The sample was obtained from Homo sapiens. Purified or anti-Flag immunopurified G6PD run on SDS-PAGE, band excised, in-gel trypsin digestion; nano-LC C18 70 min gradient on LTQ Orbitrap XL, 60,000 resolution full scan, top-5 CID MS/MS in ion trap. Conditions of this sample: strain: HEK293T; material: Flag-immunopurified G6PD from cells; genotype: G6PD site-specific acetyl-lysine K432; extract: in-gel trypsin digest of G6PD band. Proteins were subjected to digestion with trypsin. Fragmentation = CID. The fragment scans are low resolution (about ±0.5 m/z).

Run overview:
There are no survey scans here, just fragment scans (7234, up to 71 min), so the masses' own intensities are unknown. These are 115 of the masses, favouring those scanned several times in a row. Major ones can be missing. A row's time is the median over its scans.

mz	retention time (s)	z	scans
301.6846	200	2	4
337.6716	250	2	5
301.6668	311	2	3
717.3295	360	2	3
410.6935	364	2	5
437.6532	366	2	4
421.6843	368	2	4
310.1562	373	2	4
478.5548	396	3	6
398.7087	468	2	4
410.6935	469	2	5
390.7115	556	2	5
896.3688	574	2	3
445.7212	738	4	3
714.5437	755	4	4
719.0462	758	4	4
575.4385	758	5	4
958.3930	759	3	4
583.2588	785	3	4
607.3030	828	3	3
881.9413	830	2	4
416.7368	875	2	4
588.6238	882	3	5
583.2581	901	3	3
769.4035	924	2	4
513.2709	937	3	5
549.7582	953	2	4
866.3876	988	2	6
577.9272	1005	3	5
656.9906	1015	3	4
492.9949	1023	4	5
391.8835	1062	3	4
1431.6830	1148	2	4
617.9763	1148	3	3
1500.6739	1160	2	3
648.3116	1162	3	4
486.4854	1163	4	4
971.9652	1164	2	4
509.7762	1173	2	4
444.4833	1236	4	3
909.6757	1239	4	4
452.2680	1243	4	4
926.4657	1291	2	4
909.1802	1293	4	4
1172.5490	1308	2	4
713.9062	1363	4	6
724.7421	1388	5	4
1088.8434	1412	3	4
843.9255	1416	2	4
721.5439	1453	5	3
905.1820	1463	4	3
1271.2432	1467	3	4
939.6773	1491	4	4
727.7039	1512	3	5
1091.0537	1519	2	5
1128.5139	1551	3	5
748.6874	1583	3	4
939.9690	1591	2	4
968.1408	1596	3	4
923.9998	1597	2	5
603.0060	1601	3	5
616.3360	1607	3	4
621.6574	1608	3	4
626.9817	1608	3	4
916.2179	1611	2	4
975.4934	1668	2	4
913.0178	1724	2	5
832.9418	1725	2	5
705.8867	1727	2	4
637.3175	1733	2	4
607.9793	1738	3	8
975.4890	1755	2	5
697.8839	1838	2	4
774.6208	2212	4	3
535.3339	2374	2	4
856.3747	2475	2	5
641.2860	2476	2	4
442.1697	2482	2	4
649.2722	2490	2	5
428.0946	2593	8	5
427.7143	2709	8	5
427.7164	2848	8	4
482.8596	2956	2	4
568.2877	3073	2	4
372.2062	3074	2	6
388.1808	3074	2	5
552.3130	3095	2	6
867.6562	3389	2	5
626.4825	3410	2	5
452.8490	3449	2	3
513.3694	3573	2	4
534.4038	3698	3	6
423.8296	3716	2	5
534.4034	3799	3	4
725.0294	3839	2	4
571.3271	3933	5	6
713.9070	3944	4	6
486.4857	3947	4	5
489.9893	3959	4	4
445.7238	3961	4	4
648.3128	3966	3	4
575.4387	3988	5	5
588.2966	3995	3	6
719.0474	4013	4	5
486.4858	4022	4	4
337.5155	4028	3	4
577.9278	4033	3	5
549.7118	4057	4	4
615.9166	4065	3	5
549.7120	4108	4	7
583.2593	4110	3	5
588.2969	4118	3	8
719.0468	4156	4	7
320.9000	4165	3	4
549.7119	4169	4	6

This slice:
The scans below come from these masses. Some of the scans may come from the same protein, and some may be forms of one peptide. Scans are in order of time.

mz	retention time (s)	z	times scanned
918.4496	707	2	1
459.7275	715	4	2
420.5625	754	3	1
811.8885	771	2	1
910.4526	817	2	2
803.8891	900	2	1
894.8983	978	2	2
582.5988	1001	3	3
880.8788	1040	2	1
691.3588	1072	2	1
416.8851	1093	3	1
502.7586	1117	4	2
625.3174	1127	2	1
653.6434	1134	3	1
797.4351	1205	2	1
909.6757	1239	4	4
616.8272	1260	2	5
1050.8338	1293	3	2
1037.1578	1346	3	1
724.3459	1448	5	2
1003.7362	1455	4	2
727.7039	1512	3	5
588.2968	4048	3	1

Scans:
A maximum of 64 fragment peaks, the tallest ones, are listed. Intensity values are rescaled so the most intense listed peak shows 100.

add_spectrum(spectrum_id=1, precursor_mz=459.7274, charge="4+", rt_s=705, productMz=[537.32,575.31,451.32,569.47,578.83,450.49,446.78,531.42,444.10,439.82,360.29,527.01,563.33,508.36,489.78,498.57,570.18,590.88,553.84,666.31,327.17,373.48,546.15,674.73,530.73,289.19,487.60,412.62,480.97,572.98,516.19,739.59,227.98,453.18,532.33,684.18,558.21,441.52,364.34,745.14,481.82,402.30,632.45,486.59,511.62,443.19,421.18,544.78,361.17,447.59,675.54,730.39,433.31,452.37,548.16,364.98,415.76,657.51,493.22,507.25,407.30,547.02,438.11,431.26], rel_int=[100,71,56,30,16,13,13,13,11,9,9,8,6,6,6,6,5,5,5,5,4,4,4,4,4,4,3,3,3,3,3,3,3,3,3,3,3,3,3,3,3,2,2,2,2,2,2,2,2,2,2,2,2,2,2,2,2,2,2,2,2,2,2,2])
Top candidate: LNSH(+57.02)M(+15.99)NALHLGSQANR - 0.50 or (+57.02)-LNSHM(+15.99)NALHLGSQANR - 0.20
Too few site-determining ions to place the modification firmly.
Protein: Glucose-6-phosphate 1-dehydrogenase (G6PD, P11413), if the peptide is right
Peak labels for the first candidate: 289.19 y2, 360.29 y3, 361.17 y3 M+1, 450.49 b12^3, 537.32 y14^3 or b9-H2O^2, 575.31 y5, 632.45 y6

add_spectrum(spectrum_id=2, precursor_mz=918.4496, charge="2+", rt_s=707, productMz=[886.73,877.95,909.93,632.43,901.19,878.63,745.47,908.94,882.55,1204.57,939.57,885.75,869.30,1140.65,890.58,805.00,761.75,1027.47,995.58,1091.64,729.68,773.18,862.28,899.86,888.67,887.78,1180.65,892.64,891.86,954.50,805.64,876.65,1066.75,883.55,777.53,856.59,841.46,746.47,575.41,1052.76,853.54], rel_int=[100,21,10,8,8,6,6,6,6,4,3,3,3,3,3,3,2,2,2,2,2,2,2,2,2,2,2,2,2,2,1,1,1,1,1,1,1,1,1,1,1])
Top candidate: LNSH(+57.02)M(+15.99)NALHLGSQANR - 0.70
Protein: Glucose-6-phosphate 1-dehydrogenase (G6PD, P11413), if the peptide is right
Peak labels: 575.41 y5, 632.43 y6, 745.47 y7, 746.47 y7 M+1, 805.00 y14^2, 882.55 y8, 883.55 y8 M+1, 954.50 b8, 995.58 y9, 1091.64 b9, 1204.57 b10

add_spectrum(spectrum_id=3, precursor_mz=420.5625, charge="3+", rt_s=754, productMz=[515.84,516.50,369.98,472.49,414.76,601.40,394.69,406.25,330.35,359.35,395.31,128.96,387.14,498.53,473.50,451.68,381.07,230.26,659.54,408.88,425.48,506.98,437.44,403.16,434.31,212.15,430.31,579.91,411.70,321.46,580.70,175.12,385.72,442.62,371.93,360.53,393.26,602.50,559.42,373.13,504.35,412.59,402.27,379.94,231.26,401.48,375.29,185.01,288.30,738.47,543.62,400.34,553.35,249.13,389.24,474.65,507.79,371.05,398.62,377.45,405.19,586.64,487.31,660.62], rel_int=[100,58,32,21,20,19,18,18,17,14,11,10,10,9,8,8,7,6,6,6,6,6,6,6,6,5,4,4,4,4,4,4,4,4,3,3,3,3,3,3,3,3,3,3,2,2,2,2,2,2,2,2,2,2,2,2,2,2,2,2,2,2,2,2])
Top candidate: TKYEHELALR - 0.99
Protein: Keratin, type I cytoskeletal 16 (KRT16, P08779) (or a close relative), a common contaminant
Peak labels: 175.12 y1, 230.26 b2, 288.30 y2, 330.35 b5^2, 359.35 y3, 360.53 y3 M+1, 369.98 y6^2, 375.29 b3-H2O, 387.14 y9^3, 393.26 b3, 394.69 b6^2, 414.76 precursor-H2O^3, 434.31 y7^2, 472.49 y4, 473.50 y4 M+1, 504.35 b4-H2O, 515.84 y8^2, 579.91 y9^2, 601.40 y5, 602.50 y5 M+1, 659.54 b5, 660.62 b5 M+1, 738.47 y6

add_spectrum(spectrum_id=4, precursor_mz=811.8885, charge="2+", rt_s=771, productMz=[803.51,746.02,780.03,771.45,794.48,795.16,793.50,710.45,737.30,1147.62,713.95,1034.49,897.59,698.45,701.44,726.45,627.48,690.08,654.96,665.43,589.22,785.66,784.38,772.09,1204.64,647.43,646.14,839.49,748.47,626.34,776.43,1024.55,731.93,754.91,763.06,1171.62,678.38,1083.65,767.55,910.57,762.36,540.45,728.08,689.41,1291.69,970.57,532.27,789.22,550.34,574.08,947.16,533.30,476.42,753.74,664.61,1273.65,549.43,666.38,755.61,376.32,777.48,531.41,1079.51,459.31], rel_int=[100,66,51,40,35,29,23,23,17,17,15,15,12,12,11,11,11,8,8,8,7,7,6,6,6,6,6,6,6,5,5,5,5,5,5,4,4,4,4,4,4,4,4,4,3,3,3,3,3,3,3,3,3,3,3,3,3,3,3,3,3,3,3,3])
Top candidate: LNSHM(+15.99)NALHLGSQAN - 0.99
Protein: Glucose-6-phosphate 1-dehydrogenase (G6PD, P11413)
Peak labels: 459.31 y5-NH3, 589.22 y6, 654.96 y12^2, 698.45 y13^2, 701.44 b13-H2O^2, 710.45 b13^2, 726.45 y7, 746.02 b14^2, 784.38 b7, 839.49 y8, 897.59 b8, 910.57 y9, 1024.55 y10, 1034.49 b9, 1147.62 b10, 1171.62 y11, 1204.64 b11, 1273.65 b12-H2O, 1291.69 b12

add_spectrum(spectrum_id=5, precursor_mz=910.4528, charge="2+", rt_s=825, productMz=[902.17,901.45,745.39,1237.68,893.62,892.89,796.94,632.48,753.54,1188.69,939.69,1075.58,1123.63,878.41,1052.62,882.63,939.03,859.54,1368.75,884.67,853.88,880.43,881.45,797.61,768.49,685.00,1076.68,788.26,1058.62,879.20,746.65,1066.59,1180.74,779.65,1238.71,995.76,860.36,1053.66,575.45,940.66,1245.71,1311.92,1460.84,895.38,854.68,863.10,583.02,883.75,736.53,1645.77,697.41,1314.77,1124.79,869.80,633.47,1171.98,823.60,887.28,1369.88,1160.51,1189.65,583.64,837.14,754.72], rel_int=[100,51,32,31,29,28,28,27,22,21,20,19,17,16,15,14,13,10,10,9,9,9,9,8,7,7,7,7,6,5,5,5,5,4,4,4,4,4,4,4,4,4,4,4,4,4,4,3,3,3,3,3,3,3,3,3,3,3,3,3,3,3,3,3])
Relative to scan 4, the neutral mass is about 197.13 Da heavier. Moved by the same mass, divided by the ion's charge: scan 4's y11 to 1368.75 (y12 here), y12^2 to 753.54 (y13^2 here), y13^2 to 796.94 (y14^2 here).
Top candidate: LNSHMNALH(+57.02)LGSQANR - 0.90
Protein: Glucose-6-phosphate 1-dehydrogenase (G6PD, P11413)
Peak labels: 575.45 y5, 632.48 y6, 633.47 y6 M+1, 685.00 y12^2, 697.41 b6, 745.39 y7, 753.54 y13^2, 768.49 b7, 796.94 y14^2, 853.88 y15^2, 901.45 precursor-H2O^2, 939.69 y8, 940.66 y8 M+1, 1052.62 y9, 1053.66 y9 M+1, 1058.62 b9-NH3, 1075.58 b9, 1076.68 b9 M+1, 1123.63 y10, 1124.79 y10 M+1, 1188.69 b10, 1189.65 b10 M+1, 1237.68 y11, 1238.71 y11 M+1, 1245.71 b11, 1314.77 b12-H2O, 1368.75 y12, 1369.88 y12 M+1, 1460.84 b13, 1645.77 b15

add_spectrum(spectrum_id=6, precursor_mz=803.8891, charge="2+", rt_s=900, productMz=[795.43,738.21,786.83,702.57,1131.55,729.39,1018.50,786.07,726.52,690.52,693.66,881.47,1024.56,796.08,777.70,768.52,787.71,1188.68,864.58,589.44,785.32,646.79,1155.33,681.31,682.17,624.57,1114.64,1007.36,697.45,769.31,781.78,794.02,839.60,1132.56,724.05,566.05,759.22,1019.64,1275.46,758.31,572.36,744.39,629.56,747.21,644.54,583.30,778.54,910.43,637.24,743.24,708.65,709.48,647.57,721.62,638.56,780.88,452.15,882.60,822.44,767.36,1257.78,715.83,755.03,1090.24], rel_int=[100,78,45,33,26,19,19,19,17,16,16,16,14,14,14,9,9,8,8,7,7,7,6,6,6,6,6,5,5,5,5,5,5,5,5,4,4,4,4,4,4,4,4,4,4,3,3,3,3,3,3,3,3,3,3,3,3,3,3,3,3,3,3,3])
Compared with scan 4, the neutral mass is about 16.00 Da lighter. Shared peaks include that scan's y6, y7, y8, y9 and y10. Shifted by that mass: that scan's b7 to 768.52, b8 to 881.47, b9 to 1018.50, b10 to 1131.55, b11 to 1188.68.
Top candidate: LNSHMNALHLGSQAN - 0.99
Protein: Glucose-6-phosphate 1-dehydrogenase (G6PD, P11413)
Peak labels: 452.15 b4, 572.36 y6-NH3, 583.30 b5, 589.44 y6, 690.52 y13^2, 697.45 b6, 702.57 b13^2, 726.52 y7, 738.21 b14^2, 768.52 b7, 822.44 y8-NH3, 839.60 y8, 864.58 b8-NH3, 881.47 b8, 882.60 b8 M+1, 910.43 y9, 1018.50 b9, 1019.64 b9 M+1, 1024.56 y10, 1114.64 b10-NH3, 1131.55 b10, 1132.56 b10 M+1, 1188.68 b11, 1257.78 b12-H2O

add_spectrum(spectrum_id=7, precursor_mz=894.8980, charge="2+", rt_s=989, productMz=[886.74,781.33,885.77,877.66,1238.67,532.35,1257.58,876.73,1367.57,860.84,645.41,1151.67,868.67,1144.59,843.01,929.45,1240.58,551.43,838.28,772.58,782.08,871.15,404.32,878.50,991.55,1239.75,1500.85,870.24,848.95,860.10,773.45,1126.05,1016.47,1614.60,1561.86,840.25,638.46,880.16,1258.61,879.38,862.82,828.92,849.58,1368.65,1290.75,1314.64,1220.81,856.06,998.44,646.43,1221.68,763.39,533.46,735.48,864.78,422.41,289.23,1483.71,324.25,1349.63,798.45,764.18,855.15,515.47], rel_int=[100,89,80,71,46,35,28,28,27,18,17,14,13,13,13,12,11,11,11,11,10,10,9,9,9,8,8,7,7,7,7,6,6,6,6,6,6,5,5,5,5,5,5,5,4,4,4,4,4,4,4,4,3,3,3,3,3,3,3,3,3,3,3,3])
Top candidate: NIH(+57.02)ESC(+57.02)MSQIGWNR - 0.90
Protein: Glucose-6-phosphate 1-dehydrogenase (G6PD, P11413)
Peak labels: 289.23 y2, 404.32 b3-H2O, 532.35 y4, 551.43 b4, 638.46 b5, 645.41 y5, 646.43 y5 M+1, 772.58 y12-H2O^2, 773.45 y6, 781.33 b6-NH3 or y12^2, 798.45 b6, 828.92 y13-H2O^2, 838.28 y13^2, 885.77 precursor-H2O^2, 929.45 b7, 991.55 y8, 998.44 b8-H2O, 1016.47 b8, 1144.59 b9, 1151.67 y9, 1238.67 y10, 1239.75 y10 M+1, 1240.58 b10-NH3, 1257.58 b10, 1258.61 b10 M+1, 1314.64 b11, 1349.63 y11-H2O, 1367.57 y11, 1368.65 y11 M+1, 1483.71 b12-NH3, 1500.85 b12, 1561.86 y12

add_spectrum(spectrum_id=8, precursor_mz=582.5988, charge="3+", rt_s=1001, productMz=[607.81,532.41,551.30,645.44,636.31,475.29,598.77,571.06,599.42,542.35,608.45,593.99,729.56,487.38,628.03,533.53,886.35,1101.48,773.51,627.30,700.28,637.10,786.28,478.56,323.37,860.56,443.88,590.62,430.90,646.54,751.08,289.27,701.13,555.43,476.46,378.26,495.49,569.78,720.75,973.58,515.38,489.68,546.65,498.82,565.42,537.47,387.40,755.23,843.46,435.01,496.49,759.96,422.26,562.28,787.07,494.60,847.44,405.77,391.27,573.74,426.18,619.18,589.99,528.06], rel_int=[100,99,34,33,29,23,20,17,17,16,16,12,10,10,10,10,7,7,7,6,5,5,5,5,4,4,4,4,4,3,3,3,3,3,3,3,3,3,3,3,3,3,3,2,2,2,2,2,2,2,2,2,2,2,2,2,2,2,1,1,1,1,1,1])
Top candidate: SC(+57.02)PQWNSLSTC(+57.02)HIR - 0.90
Protein: DNA damage-regulated autophagy modulator protein 1 (DRAM1, Q8N682)
Peak labels: 430.90 b7^2, 443.88 y7^2, 487.38 y8^2 or b8^2, 860.56 b7

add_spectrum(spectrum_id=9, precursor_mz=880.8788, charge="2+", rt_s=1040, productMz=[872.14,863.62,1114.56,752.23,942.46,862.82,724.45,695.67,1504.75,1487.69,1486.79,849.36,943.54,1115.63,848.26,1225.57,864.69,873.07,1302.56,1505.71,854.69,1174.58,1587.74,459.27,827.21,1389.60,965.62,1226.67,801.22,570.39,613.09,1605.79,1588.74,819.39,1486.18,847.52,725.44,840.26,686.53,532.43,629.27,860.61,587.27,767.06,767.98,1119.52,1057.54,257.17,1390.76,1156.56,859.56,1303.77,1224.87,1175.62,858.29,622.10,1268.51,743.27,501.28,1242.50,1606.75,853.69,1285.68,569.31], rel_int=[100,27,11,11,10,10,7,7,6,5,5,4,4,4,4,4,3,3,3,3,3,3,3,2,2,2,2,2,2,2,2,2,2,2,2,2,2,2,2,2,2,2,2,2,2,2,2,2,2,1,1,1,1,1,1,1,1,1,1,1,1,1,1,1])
Top candidate: EELFQGDAFHQSDTH - 0.99
Protein: Glucose-6-phosphate 1-dehydrogenase (G6PD, P11413)
Peak labels: 257.17 y2, 459.27 y4, 570.39 y5-NH3, 587.27 y5, 724.45 y6, 725.44 y6 M+1, 752.23 y13^2, 819.39 b7, 872.14 precursor-H2O^2, 942.46 y8, 943.54 y8 M+1, 1114.56 y10, 1115.63 y10 M+1, 1174.58 b10, 1175.62 b10 M+1, 1225.57 y11-NH3, 1226.67 y11-NH3 M+1, 1302.56 b11, 1486.79 b13-H2O, 1487.69 b13-NH3, 1504.75 b13, 1505.71 b13 M+1, 1587.74 b14-H2O, 1605.79 b14, 1606.75 b14 M+1

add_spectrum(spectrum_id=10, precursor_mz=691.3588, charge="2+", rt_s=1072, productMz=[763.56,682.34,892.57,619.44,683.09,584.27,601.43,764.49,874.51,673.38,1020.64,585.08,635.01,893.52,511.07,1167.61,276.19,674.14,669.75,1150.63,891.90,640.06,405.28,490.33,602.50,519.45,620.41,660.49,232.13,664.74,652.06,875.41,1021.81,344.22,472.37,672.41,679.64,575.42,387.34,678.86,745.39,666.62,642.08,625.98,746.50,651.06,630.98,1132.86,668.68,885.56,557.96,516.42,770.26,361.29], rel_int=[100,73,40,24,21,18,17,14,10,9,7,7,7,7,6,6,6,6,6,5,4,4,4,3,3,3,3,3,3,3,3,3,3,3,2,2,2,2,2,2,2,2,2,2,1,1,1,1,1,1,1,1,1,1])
Top candidate: LTFKEPFGTEGR - 0.99
Protein: Glucose-6-phosphate 1-dehydrogenase (G6PD, P11413)
Peak labels: 232.13 y2, 361.29 y3, 472.37 b4-H2O, 490.33 b4, 511.07 y9^2, 519.45 y5, 584.27 y10^2, 601.43 b5-H2O, 619.44 b5, 620.41 b5 M+1, 635.01 y11^2, 682.34 precursor-H2O^2, 763.56 y7, 764.49 y7 M+1, 874.51 y8-H2O, 892.57 y8, 893.52 y8 M+1, 1020.64 y9, 1167.61 y10

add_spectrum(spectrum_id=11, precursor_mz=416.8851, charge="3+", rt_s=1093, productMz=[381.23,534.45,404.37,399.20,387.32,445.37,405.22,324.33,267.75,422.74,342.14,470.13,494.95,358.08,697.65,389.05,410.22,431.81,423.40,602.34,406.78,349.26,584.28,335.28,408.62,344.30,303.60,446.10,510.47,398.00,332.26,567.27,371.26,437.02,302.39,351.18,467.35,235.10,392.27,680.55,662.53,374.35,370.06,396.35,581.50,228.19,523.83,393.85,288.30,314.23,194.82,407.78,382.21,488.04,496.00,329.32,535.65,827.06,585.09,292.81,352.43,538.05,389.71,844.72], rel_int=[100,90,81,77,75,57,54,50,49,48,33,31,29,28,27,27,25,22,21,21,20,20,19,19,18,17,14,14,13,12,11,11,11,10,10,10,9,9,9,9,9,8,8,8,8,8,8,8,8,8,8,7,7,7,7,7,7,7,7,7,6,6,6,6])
Top candidate: EMVQNLM(+15.99)VLR - 0.99
Protein: Glucose-6-phosphate 1-dehydrogenase (G6PD, P11413)
Peak labels: 267.75 y4^2, 288.30 y2, 292.81 b5-H2O^2, 324.33 y5^2, 332.26 a3, 342.14 b3-H2O, 349.26 b6-H2O^2, 381.23 y6^2, 387.32 y3, 422.74 b7-H2O^2, 431.81 b7^2, 445.37 y7^2, 494.95 y8^2, 534.45 y4, 535.65 y4 M+1, 538.05 b9^2, 602.34 b5

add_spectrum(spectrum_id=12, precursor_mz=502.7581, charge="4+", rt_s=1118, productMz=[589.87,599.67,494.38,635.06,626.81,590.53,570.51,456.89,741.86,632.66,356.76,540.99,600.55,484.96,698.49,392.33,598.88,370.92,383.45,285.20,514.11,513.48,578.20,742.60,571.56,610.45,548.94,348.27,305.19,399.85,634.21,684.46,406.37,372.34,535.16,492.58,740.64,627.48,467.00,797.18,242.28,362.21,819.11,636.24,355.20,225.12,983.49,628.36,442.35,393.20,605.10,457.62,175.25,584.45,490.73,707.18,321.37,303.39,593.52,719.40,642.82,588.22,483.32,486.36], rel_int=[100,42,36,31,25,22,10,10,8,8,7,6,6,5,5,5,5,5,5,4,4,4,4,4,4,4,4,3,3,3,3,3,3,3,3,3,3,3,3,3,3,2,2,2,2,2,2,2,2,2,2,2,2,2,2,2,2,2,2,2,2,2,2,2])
Top candidate: none found

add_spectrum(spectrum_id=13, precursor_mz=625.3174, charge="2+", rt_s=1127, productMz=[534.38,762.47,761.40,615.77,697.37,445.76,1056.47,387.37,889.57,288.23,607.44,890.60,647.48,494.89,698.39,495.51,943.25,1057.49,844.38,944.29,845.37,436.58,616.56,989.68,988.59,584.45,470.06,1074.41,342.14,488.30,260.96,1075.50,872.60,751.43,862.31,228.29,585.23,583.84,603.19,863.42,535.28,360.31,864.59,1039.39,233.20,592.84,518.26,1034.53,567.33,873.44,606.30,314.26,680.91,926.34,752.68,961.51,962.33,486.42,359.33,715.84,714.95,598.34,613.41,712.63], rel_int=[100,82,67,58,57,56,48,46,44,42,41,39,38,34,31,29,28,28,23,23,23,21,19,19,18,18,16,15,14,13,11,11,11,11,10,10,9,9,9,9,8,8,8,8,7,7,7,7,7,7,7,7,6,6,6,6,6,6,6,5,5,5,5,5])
Compared with scan 11, the neutral mass is about 0.99 Da heavier. Shared peaks include that scan's y2, y3, y4 and y7^2.
Top candidate: EMVQN(+0.98)LM(+15.99)VLR - 0.98
Protein: Glucose-6-phosphate 1-dehydrogenase (G6PD, P11413)
Peak labels: 233.20 a2, 288.23 y2, 342.14 b3-H2O, 360.31 b3, 387.37 y3, 445.76 y7^2, 488.30 b4, 495.51 y8^2, 534.38 y4, 535.28 y4 M+1, 603.19 b5, 647.48 y5, 762.47 y6, 890.60 y7, 989.68 y8

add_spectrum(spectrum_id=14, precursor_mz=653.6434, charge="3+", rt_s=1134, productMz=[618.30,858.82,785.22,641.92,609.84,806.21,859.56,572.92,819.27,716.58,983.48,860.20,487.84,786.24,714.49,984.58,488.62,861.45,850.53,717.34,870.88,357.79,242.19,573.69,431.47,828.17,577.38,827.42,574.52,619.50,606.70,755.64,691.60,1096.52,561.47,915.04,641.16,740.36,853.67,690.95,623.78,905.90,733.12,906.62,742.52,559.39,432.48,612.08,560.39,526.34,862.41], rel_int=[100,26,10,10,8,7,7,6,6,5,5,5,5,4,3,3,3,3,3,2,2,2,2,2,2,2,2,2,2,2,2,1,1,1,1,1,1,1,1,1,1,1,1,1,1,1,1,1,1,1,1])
Top candidate: QQLRDAEEQM(+15.99)HGMKNK - 0.90
Protein: Coiled-coil domain-containing protein 136 (CCDC136, Q96JN2)
Peak labels: 357.79 y6^2, 714.49 y6

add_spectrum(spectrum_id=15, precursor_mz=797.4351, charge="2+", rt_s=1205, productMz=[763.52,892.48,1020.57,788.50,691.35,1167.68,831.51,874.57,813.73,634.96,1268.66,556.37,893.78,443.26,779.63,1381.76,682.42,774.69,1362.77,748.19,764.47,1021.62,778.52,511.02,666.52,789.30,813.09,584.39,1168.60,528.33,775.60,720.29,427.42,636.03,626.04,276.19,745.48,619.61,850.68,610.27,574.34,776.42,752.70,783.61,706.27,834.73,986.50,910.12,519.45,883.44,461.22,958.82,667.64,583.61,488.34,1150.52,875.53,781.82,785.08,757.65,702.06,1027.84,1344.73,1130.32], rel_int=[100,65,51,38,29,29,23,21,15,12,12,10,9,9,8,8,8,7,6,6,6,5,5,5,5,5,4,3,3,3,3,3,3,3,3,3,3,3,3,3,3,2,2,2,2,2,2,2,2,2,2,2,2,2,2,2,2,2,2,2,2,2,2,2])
Against scan 10, the neutral mass is about 212.15 Da heavier. Recurring here: that scan's y5, y7, y8, y9, y9^2, y10, y10^2 and y11^2. Moved by the same mass: scan 10's b5 to 831.51 (b7 here).
Top candidate: VILTFKEPFGTEGR - 0.99
Protein: Glucose-6-phosphate 1-dehydrogenase (G6PD, P11413)
Peak labels: 427.42 b4, 511.02 y9^2, 519.45 y5, 556.37 b5-H2O, 574.34 b5, 584.39 y10^2, 634.96 y11^2, 666.52 y6, 667.64 y6 M+1, 691.35 y12^2, 745.48 y7-H2O, 763.52 y7, 764.47 y7 M+1, 788.50 precursor-H2O^2, 831.51 b7, 892.48 y8, 1020.57 y9, 1021.62 y9 M+1, 1150.52 y10-NH3, 1167.68 y10, 1168.60 y10 M+1, 1268.66 y11, 1344.73 b12-H2O, 1362.77 b12, 1381.76 y12

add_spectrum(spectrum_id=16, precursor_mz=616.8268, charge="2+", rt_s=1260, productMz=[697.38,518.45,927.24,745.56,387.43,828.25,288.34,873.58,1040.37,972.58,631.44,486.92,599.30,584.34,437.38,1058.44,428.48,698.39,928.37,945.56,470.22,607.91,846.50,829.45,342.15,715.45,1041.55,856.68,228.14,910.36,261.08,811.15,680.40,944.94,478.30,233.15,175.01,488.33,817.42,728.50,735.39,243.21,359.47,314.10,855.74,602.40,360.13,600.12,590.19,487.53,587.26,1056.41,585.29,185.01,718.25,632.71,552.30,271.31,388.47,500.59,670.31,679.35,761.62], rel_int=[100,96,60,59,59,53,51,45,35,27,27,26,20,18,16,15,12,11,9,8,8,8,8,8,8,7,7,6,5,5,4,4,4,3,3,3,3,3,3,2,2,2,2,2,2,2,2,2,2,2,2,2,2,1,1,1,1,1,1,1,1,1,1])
Compared with scan 11, this peptide measures about 15.99 Da lighter. The peaks in common include that scan's b5, y2 and y3. Moved by the same mass, divided by the ion's charge: that scan's y4 to 518.45, y7^2 to 437.38, y8^2 to 486.92.
Top candidate: EMVQNLMVLR - 0.99
Protein: Glucose-6-phosphate 1-dehydrogenase (G6PD, P11413)
Peak labels: 233.15 a2, 243.21 b2-H2O, 261.08 b2, 288.34 y2, 342.15 b3-H2O, 387.43 y3, 388.47 y3 M+1, 437.38 y7^2, 470.22 b4-H2O, 486.92 y8^2, 488.33 b4, 518.45 y4, 584.34 b5-H2O, 602.40 b5, 607.91 precursor-H2O^2, 631.44 y5, 697.38 b6-H2O, 715.45 b6, 728.50 y6-NH3, 745.56 y6, 846.50 b7, 856.68 y7-NH3, 873.58 y7, 945.56 b8, 972.58 y8

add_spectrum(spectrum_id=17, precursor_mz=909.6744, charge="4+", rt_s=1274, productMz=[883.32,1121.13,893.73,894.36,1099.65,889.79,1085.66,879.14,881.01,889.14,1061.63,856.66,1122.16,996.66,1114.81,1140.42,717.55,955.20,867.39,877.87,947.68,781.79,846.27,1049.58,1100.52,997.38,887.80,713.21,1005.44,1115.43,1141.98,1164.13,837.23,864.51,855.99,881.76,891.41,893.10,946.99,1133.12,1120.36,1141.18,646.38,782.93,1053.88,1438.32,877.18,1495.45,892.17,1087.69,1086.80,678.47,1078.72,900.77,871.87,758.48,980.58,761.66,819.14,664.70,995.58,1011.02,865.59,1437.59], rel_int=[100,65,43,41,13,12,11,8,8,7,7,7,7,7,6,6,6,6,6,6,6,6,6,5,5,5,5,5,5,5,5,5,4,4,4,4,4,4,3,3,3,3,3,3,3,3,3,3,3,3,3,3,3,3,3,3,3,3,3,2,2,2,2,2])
Top candidate: DVMQNHLLQM(+31.99)LC(+57.02)LVAM(+15.99)EKPASTNSDDVRDEK - 0.20 or DVM(+15.99)QNHLLQM(+31.99)LC(+57.02)LVAMEKPASTNSDDVRDEK - 0.15
Too few site-determining ions to place the modification firmly.
Protein: Glucose-6-phosphate 1-dehydrogenase (G6PD, P11413), if the peptide is right
Peak labels for the first candidate: 646.38 y5, 889.79 y23-H2O^3, 1121.13 b29^3

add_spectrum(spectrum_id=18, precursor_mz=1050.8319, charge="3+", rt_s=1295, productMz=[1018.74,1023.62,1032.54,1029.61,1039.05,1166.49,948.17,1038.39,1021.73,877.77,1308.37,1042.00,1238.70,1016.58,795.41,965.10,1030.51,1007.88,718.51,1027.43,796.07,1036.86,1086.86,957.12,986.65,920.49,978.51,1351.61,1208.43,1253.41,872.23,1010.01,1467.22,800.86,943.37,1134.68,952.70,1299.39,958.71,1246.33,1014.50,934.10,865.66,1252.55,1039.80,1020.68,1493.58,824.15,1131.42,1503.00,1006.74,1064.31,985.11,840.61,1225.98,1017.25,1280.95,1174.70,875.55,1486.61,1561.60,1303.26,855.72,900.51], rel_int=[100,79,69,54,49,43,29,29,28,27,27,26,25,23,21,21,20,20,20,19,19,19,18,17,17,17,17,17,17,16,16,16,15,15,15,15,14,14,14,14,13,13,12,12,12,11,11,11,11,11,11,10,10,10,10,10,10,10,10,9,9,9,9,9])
Top candidate: EELFQGDAFH(+57.02)QSDTHIFIIM(+15.99)GASGDLAK - 0.25 or EELFQGDAFHQSDTH(+57.02)IFIIM(+15.99)GASGDLAK - 0.20 or EELFQGDAFHQSD(+57.02)THIFIIM(+15.99)GASGDLAK - 0.20
Too few site-determining ions to place the modification firmly.
Protein: Glucose-6-phosphate 1-dehydrogenase (G6PD, P11413), if the peptide is right
Peak labels for the first candidate: 718.51 y8, 795.41 y15^2, 900.51 b15^2, 957.12 b16^2, 978.51 y10, 1131.42 y20^2, 1166.49 y21^2, 1238.70 y12, 1252.55 y23^2, 1351.61 y13, 1467.22 b26^2, 1561.60 b13

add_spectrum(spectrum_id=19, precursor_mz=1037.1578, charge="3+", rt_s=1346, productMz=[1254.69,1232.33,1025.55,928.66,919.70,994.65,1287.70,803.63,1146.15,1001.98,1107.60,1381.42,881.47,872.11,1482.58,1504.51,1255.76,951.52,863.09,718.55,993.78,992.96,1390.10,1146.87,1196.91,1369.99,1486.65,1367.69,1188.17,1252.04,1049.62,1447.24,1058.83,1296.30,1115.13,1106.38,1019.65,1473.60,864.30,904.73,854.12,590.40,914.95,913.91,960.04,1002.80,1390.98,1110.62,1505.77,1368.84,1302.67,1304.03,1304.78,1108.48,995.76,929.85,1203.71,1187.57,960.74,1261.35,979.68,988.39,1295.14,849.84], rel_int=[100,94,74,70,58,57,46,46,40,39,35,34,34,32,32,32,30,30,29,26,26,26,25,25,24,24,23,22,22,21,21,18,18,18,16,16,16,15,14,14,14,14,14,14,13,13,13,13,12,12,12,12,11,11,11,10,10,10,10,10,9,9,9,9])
Top candidate: EELFQGDAFHQSDTHIFIIM(+31.99)GASGDLAK - 0.90
Protein: Glucose-6-phosphate 1-dehydrogenase (G6PD, P11413)
Peak labels: 590.40 y6, 718.55 y8, 803.63 y15^2 or b14^2, 863.09 b15-H2O^2, 872.11 b15^2, 881.47 y9, 904.73 y17^2, 919.70 b16-H2O^2, 928.66 b16^2, 951.52 y26^3, 994.65 y10, 995.76 y10 M+1, 1001.98 b17^2, 1049.62 b18-H2O^2, 1058.83 b18^2, 1107.60 y11, 1108.48 y11 M+1, 1110.62 y20^2, 1115.13 b19^2, 1146.15 y21^2, 1196.91 b20^2, 1203.71 y22^2, 1232.33 y23^2, 1254.69 y12, 1255.76 y12 M+1, 1295.14 b23-H2O^2, 1296.30 y24^2, 1302.67 b11, 1304.03 b23^2, 1367.69 y13, 1368.84 y13 M+1, 1369.99 y25^2, 1390.10 b25^2, 1482.58 b27^2, 1486.65 b13-H2O, 1504.51 b13

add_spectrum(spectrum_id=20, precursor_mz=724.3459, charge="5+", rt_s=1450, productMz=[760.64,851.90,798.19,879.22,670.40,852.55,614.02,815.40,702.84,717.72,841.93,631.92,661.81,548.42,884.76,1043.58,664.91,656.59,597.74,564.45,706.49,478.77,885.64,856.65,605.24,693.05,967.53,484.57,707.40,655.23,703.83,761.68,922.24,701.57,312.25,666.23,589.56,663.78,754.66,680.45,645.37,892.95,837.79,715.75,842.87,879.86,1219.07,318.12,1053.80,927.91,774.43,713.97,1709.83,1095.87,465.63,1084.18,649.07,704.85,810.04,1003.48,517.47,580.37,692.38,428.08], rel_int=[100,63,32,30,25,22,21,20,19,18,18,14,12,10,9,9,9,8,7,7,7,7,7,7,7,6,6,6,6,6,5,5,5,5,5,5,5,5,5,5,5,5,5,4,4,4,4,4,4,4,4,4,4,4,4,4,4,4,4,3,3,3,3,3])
Top candidate: DVM(+15.99)QNHLLQMLC(+57.02)LVAME(+14.02)KPASTNSDDVRDEK - 0.25 or DVM(+15.99)QNHLLQMLC(+57.02)LVAMEK(+14.02)PASTNSDDVRDEK - 0.05
Too few site-determining ions to place the modification firmly.
Protein: Glucose-6-phosphate 1-dehydrogenase (G6PD, P11413), if the peptide is right
Peak labels for the first candidate: 548.42 b9^2, 614.02 b10^2, 670.40 b11^2, 717.72 y13^2, 760.64 y20^3, 798.19 y21^3, 841.93 y22^3 or b22-H2O^3, 856.65 b14^2, 884.76 y23^3, 967.53 b8, 1003.48 y18^2, 1043.58 y27^3

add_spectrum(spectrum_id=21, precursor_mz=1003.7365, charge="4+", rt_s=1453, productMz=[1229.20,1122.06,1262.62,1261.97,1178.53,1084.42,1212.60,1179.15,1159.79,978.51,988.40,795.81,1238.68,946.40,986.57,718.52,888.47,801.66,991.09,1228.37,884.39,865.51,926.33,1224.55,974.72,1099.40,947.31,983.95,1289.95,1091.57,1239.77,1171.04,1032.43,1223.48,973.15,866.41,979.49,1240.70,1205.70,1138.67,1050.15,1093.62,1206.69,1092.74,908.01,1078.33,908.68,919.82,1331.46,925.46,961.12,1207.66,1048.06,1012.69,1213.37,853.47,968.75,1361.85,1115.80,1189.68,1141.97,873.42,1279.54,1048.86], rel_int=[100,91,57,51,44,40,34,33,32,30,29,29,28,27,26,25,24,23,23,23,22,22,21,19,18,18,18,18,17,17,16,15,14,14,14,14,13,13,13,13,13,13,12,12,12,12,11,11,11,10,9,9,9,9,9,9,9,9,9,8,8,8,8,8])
Top candidate: TQVC(+47.98)GILREELFQGDAFHQSDTHIFIIM(+15.99)GASGDLAK - 0.70
Protein: Glucose-6-phosphate 1-dehydrogenase (G6PD, P11413), if the peptide is right
Peak labels: 718.52 y8, 865.51 y9, 866.41 y9 M+1, 978.51 y10, 979.49 y10 M+1, 1091.57 y11, 1092.74 y11 M+1, 1178.53 y32^3, 1238.68 y12, 1239.77 y12 M+1, 1261.97 y34^3, 1262.62 b22^2, 1331.46 b23^2, 1361.85 y25^2

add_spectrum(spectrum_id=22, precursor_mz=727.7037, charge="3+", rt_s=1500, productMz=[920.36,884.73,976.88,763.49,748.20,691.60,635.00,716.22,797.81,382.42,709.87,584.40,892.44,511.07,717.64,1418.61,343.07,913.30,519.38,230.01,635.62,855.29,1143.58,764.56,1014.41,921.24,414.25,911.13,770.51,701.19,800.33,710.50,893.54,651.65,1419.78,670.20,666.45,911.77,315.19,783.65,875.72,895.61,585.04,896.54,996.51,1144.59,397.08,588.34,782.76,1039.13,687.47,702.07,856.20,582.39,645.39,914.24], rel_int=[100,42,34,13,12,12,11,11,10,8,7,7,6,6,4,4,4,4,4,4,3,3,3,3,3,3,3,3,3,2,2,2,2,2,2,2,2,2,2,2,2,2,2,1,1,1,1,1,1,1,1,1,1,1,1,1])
Compared with scan 15, this peptide measures about 587.23 Da heavier. Recurring here: that scan's y5, y6, y7, y8, y9^2, y11^2 and y12^2. Shifted by that mass: that scan's b4 to 1014.41 (b9 here), b7 to 1418.61 (b12 here).
Top candidate: DNIAC(+71.04)VILTFKEPFGTEGR - 0.90
Protein: Glucose-6-phosphate 1-dehydrogenase (G6PD, P11413)
Peak labels: 230.01 b2, 382.42 y7^2, 414.25 b4, 511.07 y9^2, 519.38 y5, 635.00 y11^2, 666.45 y6, 670.20 b6-NH3, 691.60 y12^2, 709.87 b12^2, 748.20 y13^2, 763.49 y7, 764.56 y7 M+1, 797.81 y14^2, 800.33 b7, 884.73 y15^2, 892.44 y8, 893.54 y8 M+1, 913.30 b8, 914.24 b8 M+1, 920.36 y16^2, 976.88 y17^2, 1014.41 b9, 1143.58 b10-H2O, 1144.59 b10-H2O M+1, 1418.61 b12, 1419.78 b12 M+1

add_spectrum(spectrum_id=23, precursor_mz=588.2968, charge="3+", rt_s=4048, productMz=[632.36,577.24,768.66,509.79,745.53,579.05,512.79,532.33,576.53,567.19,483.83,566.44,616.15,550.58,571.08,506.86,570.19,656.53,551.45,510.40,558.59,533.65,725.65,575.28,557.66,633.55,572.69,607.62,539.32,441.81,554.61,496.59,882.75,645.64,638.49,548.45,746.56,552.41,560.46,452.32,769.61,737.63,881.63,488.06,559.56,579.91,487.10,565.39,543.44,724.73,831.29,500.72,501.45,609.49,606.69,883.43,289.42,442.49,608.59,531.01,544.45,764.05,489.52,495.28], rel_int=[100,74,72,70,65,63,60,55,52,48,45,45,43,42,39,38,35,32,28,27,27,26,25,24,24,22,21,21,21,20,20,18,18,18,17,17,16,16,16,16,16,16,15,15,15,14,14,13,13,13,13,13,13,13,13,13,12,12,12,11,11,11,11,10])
Compared with scan 5, the neutral mass is about 57.02 Da lighter. The peaks in common include scan 5's y5, y6 and y7. Moved by the same mass, divided by the ion's charge: that scan's y12^2 to 656.53, y14^2 to 768.66.
Top candidate: LNSHMNALHLGSQANR - 0.99
Protein: Glucose-6-phosphate 1-dehydrogenase (G6PD, P11413)
Peak labels: 452.32 b4, 483.83 y13^3, 509.79 b9^2, 512.79 y14^3, 565.39 b5-H2O, 566.44 b10^2, 575.28 y5, 632.36 y6, 633.55 y6 M+1, 638.49 b12^2, 656.53 y12^2, 745.53 y7, 746.56 y7 M+1, 768.66 y14^2, 881.63 b8

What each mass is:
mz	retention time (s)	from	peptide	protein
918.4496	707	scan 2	LNSH(+57.02)M(+15.99)NALHLGSQANR (uncertain)	G6PD, if the peptide is right
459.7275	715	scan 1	LNSH(+57.02)M(+15.99)NALHLGSQANR (only a guess)	G6PD, if the peptide is right
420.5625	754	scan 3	TKYEHELALR	KRT16 (or a close relative), a contaminant
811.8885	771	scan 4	LNSHM(+15.99)NALHLGSQAN	G6PD
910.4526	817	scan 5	LNSHMNALH(+57.02)LGSQANR	G6PD
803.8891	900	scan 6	LNSHMNALHLGSQAN	G6PD
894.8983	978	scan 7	NIH(+57.02)ESC(+57.02)MSQIGWNR	G6PD
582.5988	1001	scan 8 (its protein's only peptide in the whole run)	SC(+57.02)PQWNSLSTC(+57.02)HIR	DRAM1 (rests on one peptide)
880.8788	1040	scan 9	EELFQGDAFHQSDTH	G6PD
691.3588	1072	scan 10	LTFKEPFGTEGR	G6PD
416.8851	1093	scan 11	EMVQNLM(+15.99)VLR	G6PD
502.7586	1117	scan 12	unassigned	-
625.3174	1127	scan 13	EMVQN(+0.98)LM(+15.99)VLR	G6PD
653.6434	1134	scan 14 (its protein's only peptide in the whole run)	QQLRDAEEQM(+15.99)HGMKNK	CCDC136 (rests on one peptide)
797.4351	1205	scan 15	VILTFKEPFGTEGR	G6PD
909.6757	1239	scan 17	DVMQNHLLQM(+31.99)LC(+57.02)LVAM(+15.99)EKPASTNSDDVRDEK (only a guess)	G6PD, if the peptide is right
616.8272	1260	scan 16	EMVQNLMVLR	G6PD
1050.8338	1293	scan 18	EELFQGDAFH(+57.02)QSDTHIFIIM(+15.99)GASGDLAK (only a guess)	G6PD, if the peptide is right
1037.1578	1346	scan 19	EELFQGDAFHQSDTHIFIIM(+31.99)GASGDLAK	G6PD
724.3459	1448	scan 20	DVM(+15.99)QNHLLQMLC(+57.02)LVAME(+14.02)KPASTNSDDVRDEK (only a guess)	G6PD, if the peptide is right
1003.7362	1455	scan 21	TQVC(+47.98)GILREELFQGDAFHQSDTHIFIIM(+15.99)GASGDLAK (uncertain)	G6PD, if the peptide is right
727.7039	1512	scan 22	DNIAC(+71.04)VILTFKEPFGTEGR	G6PD
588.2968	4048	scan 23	LNSHMNALHLGSQANR	G6PD

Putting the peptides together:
- Scans 4, 5, 6, 7, 9, 10, 11, 13, 15, 16, 19, 22 and 23: 9 peptides of Glucose-6-phosphate 1-dehydrogenase (G6PD, P11413). These scans cover residues 18-45, 121-136, 153-166, 206-215 and 228-246 of its 515 residues. Scans 1, 2, 17, 18, 20 and 21 may belong here too.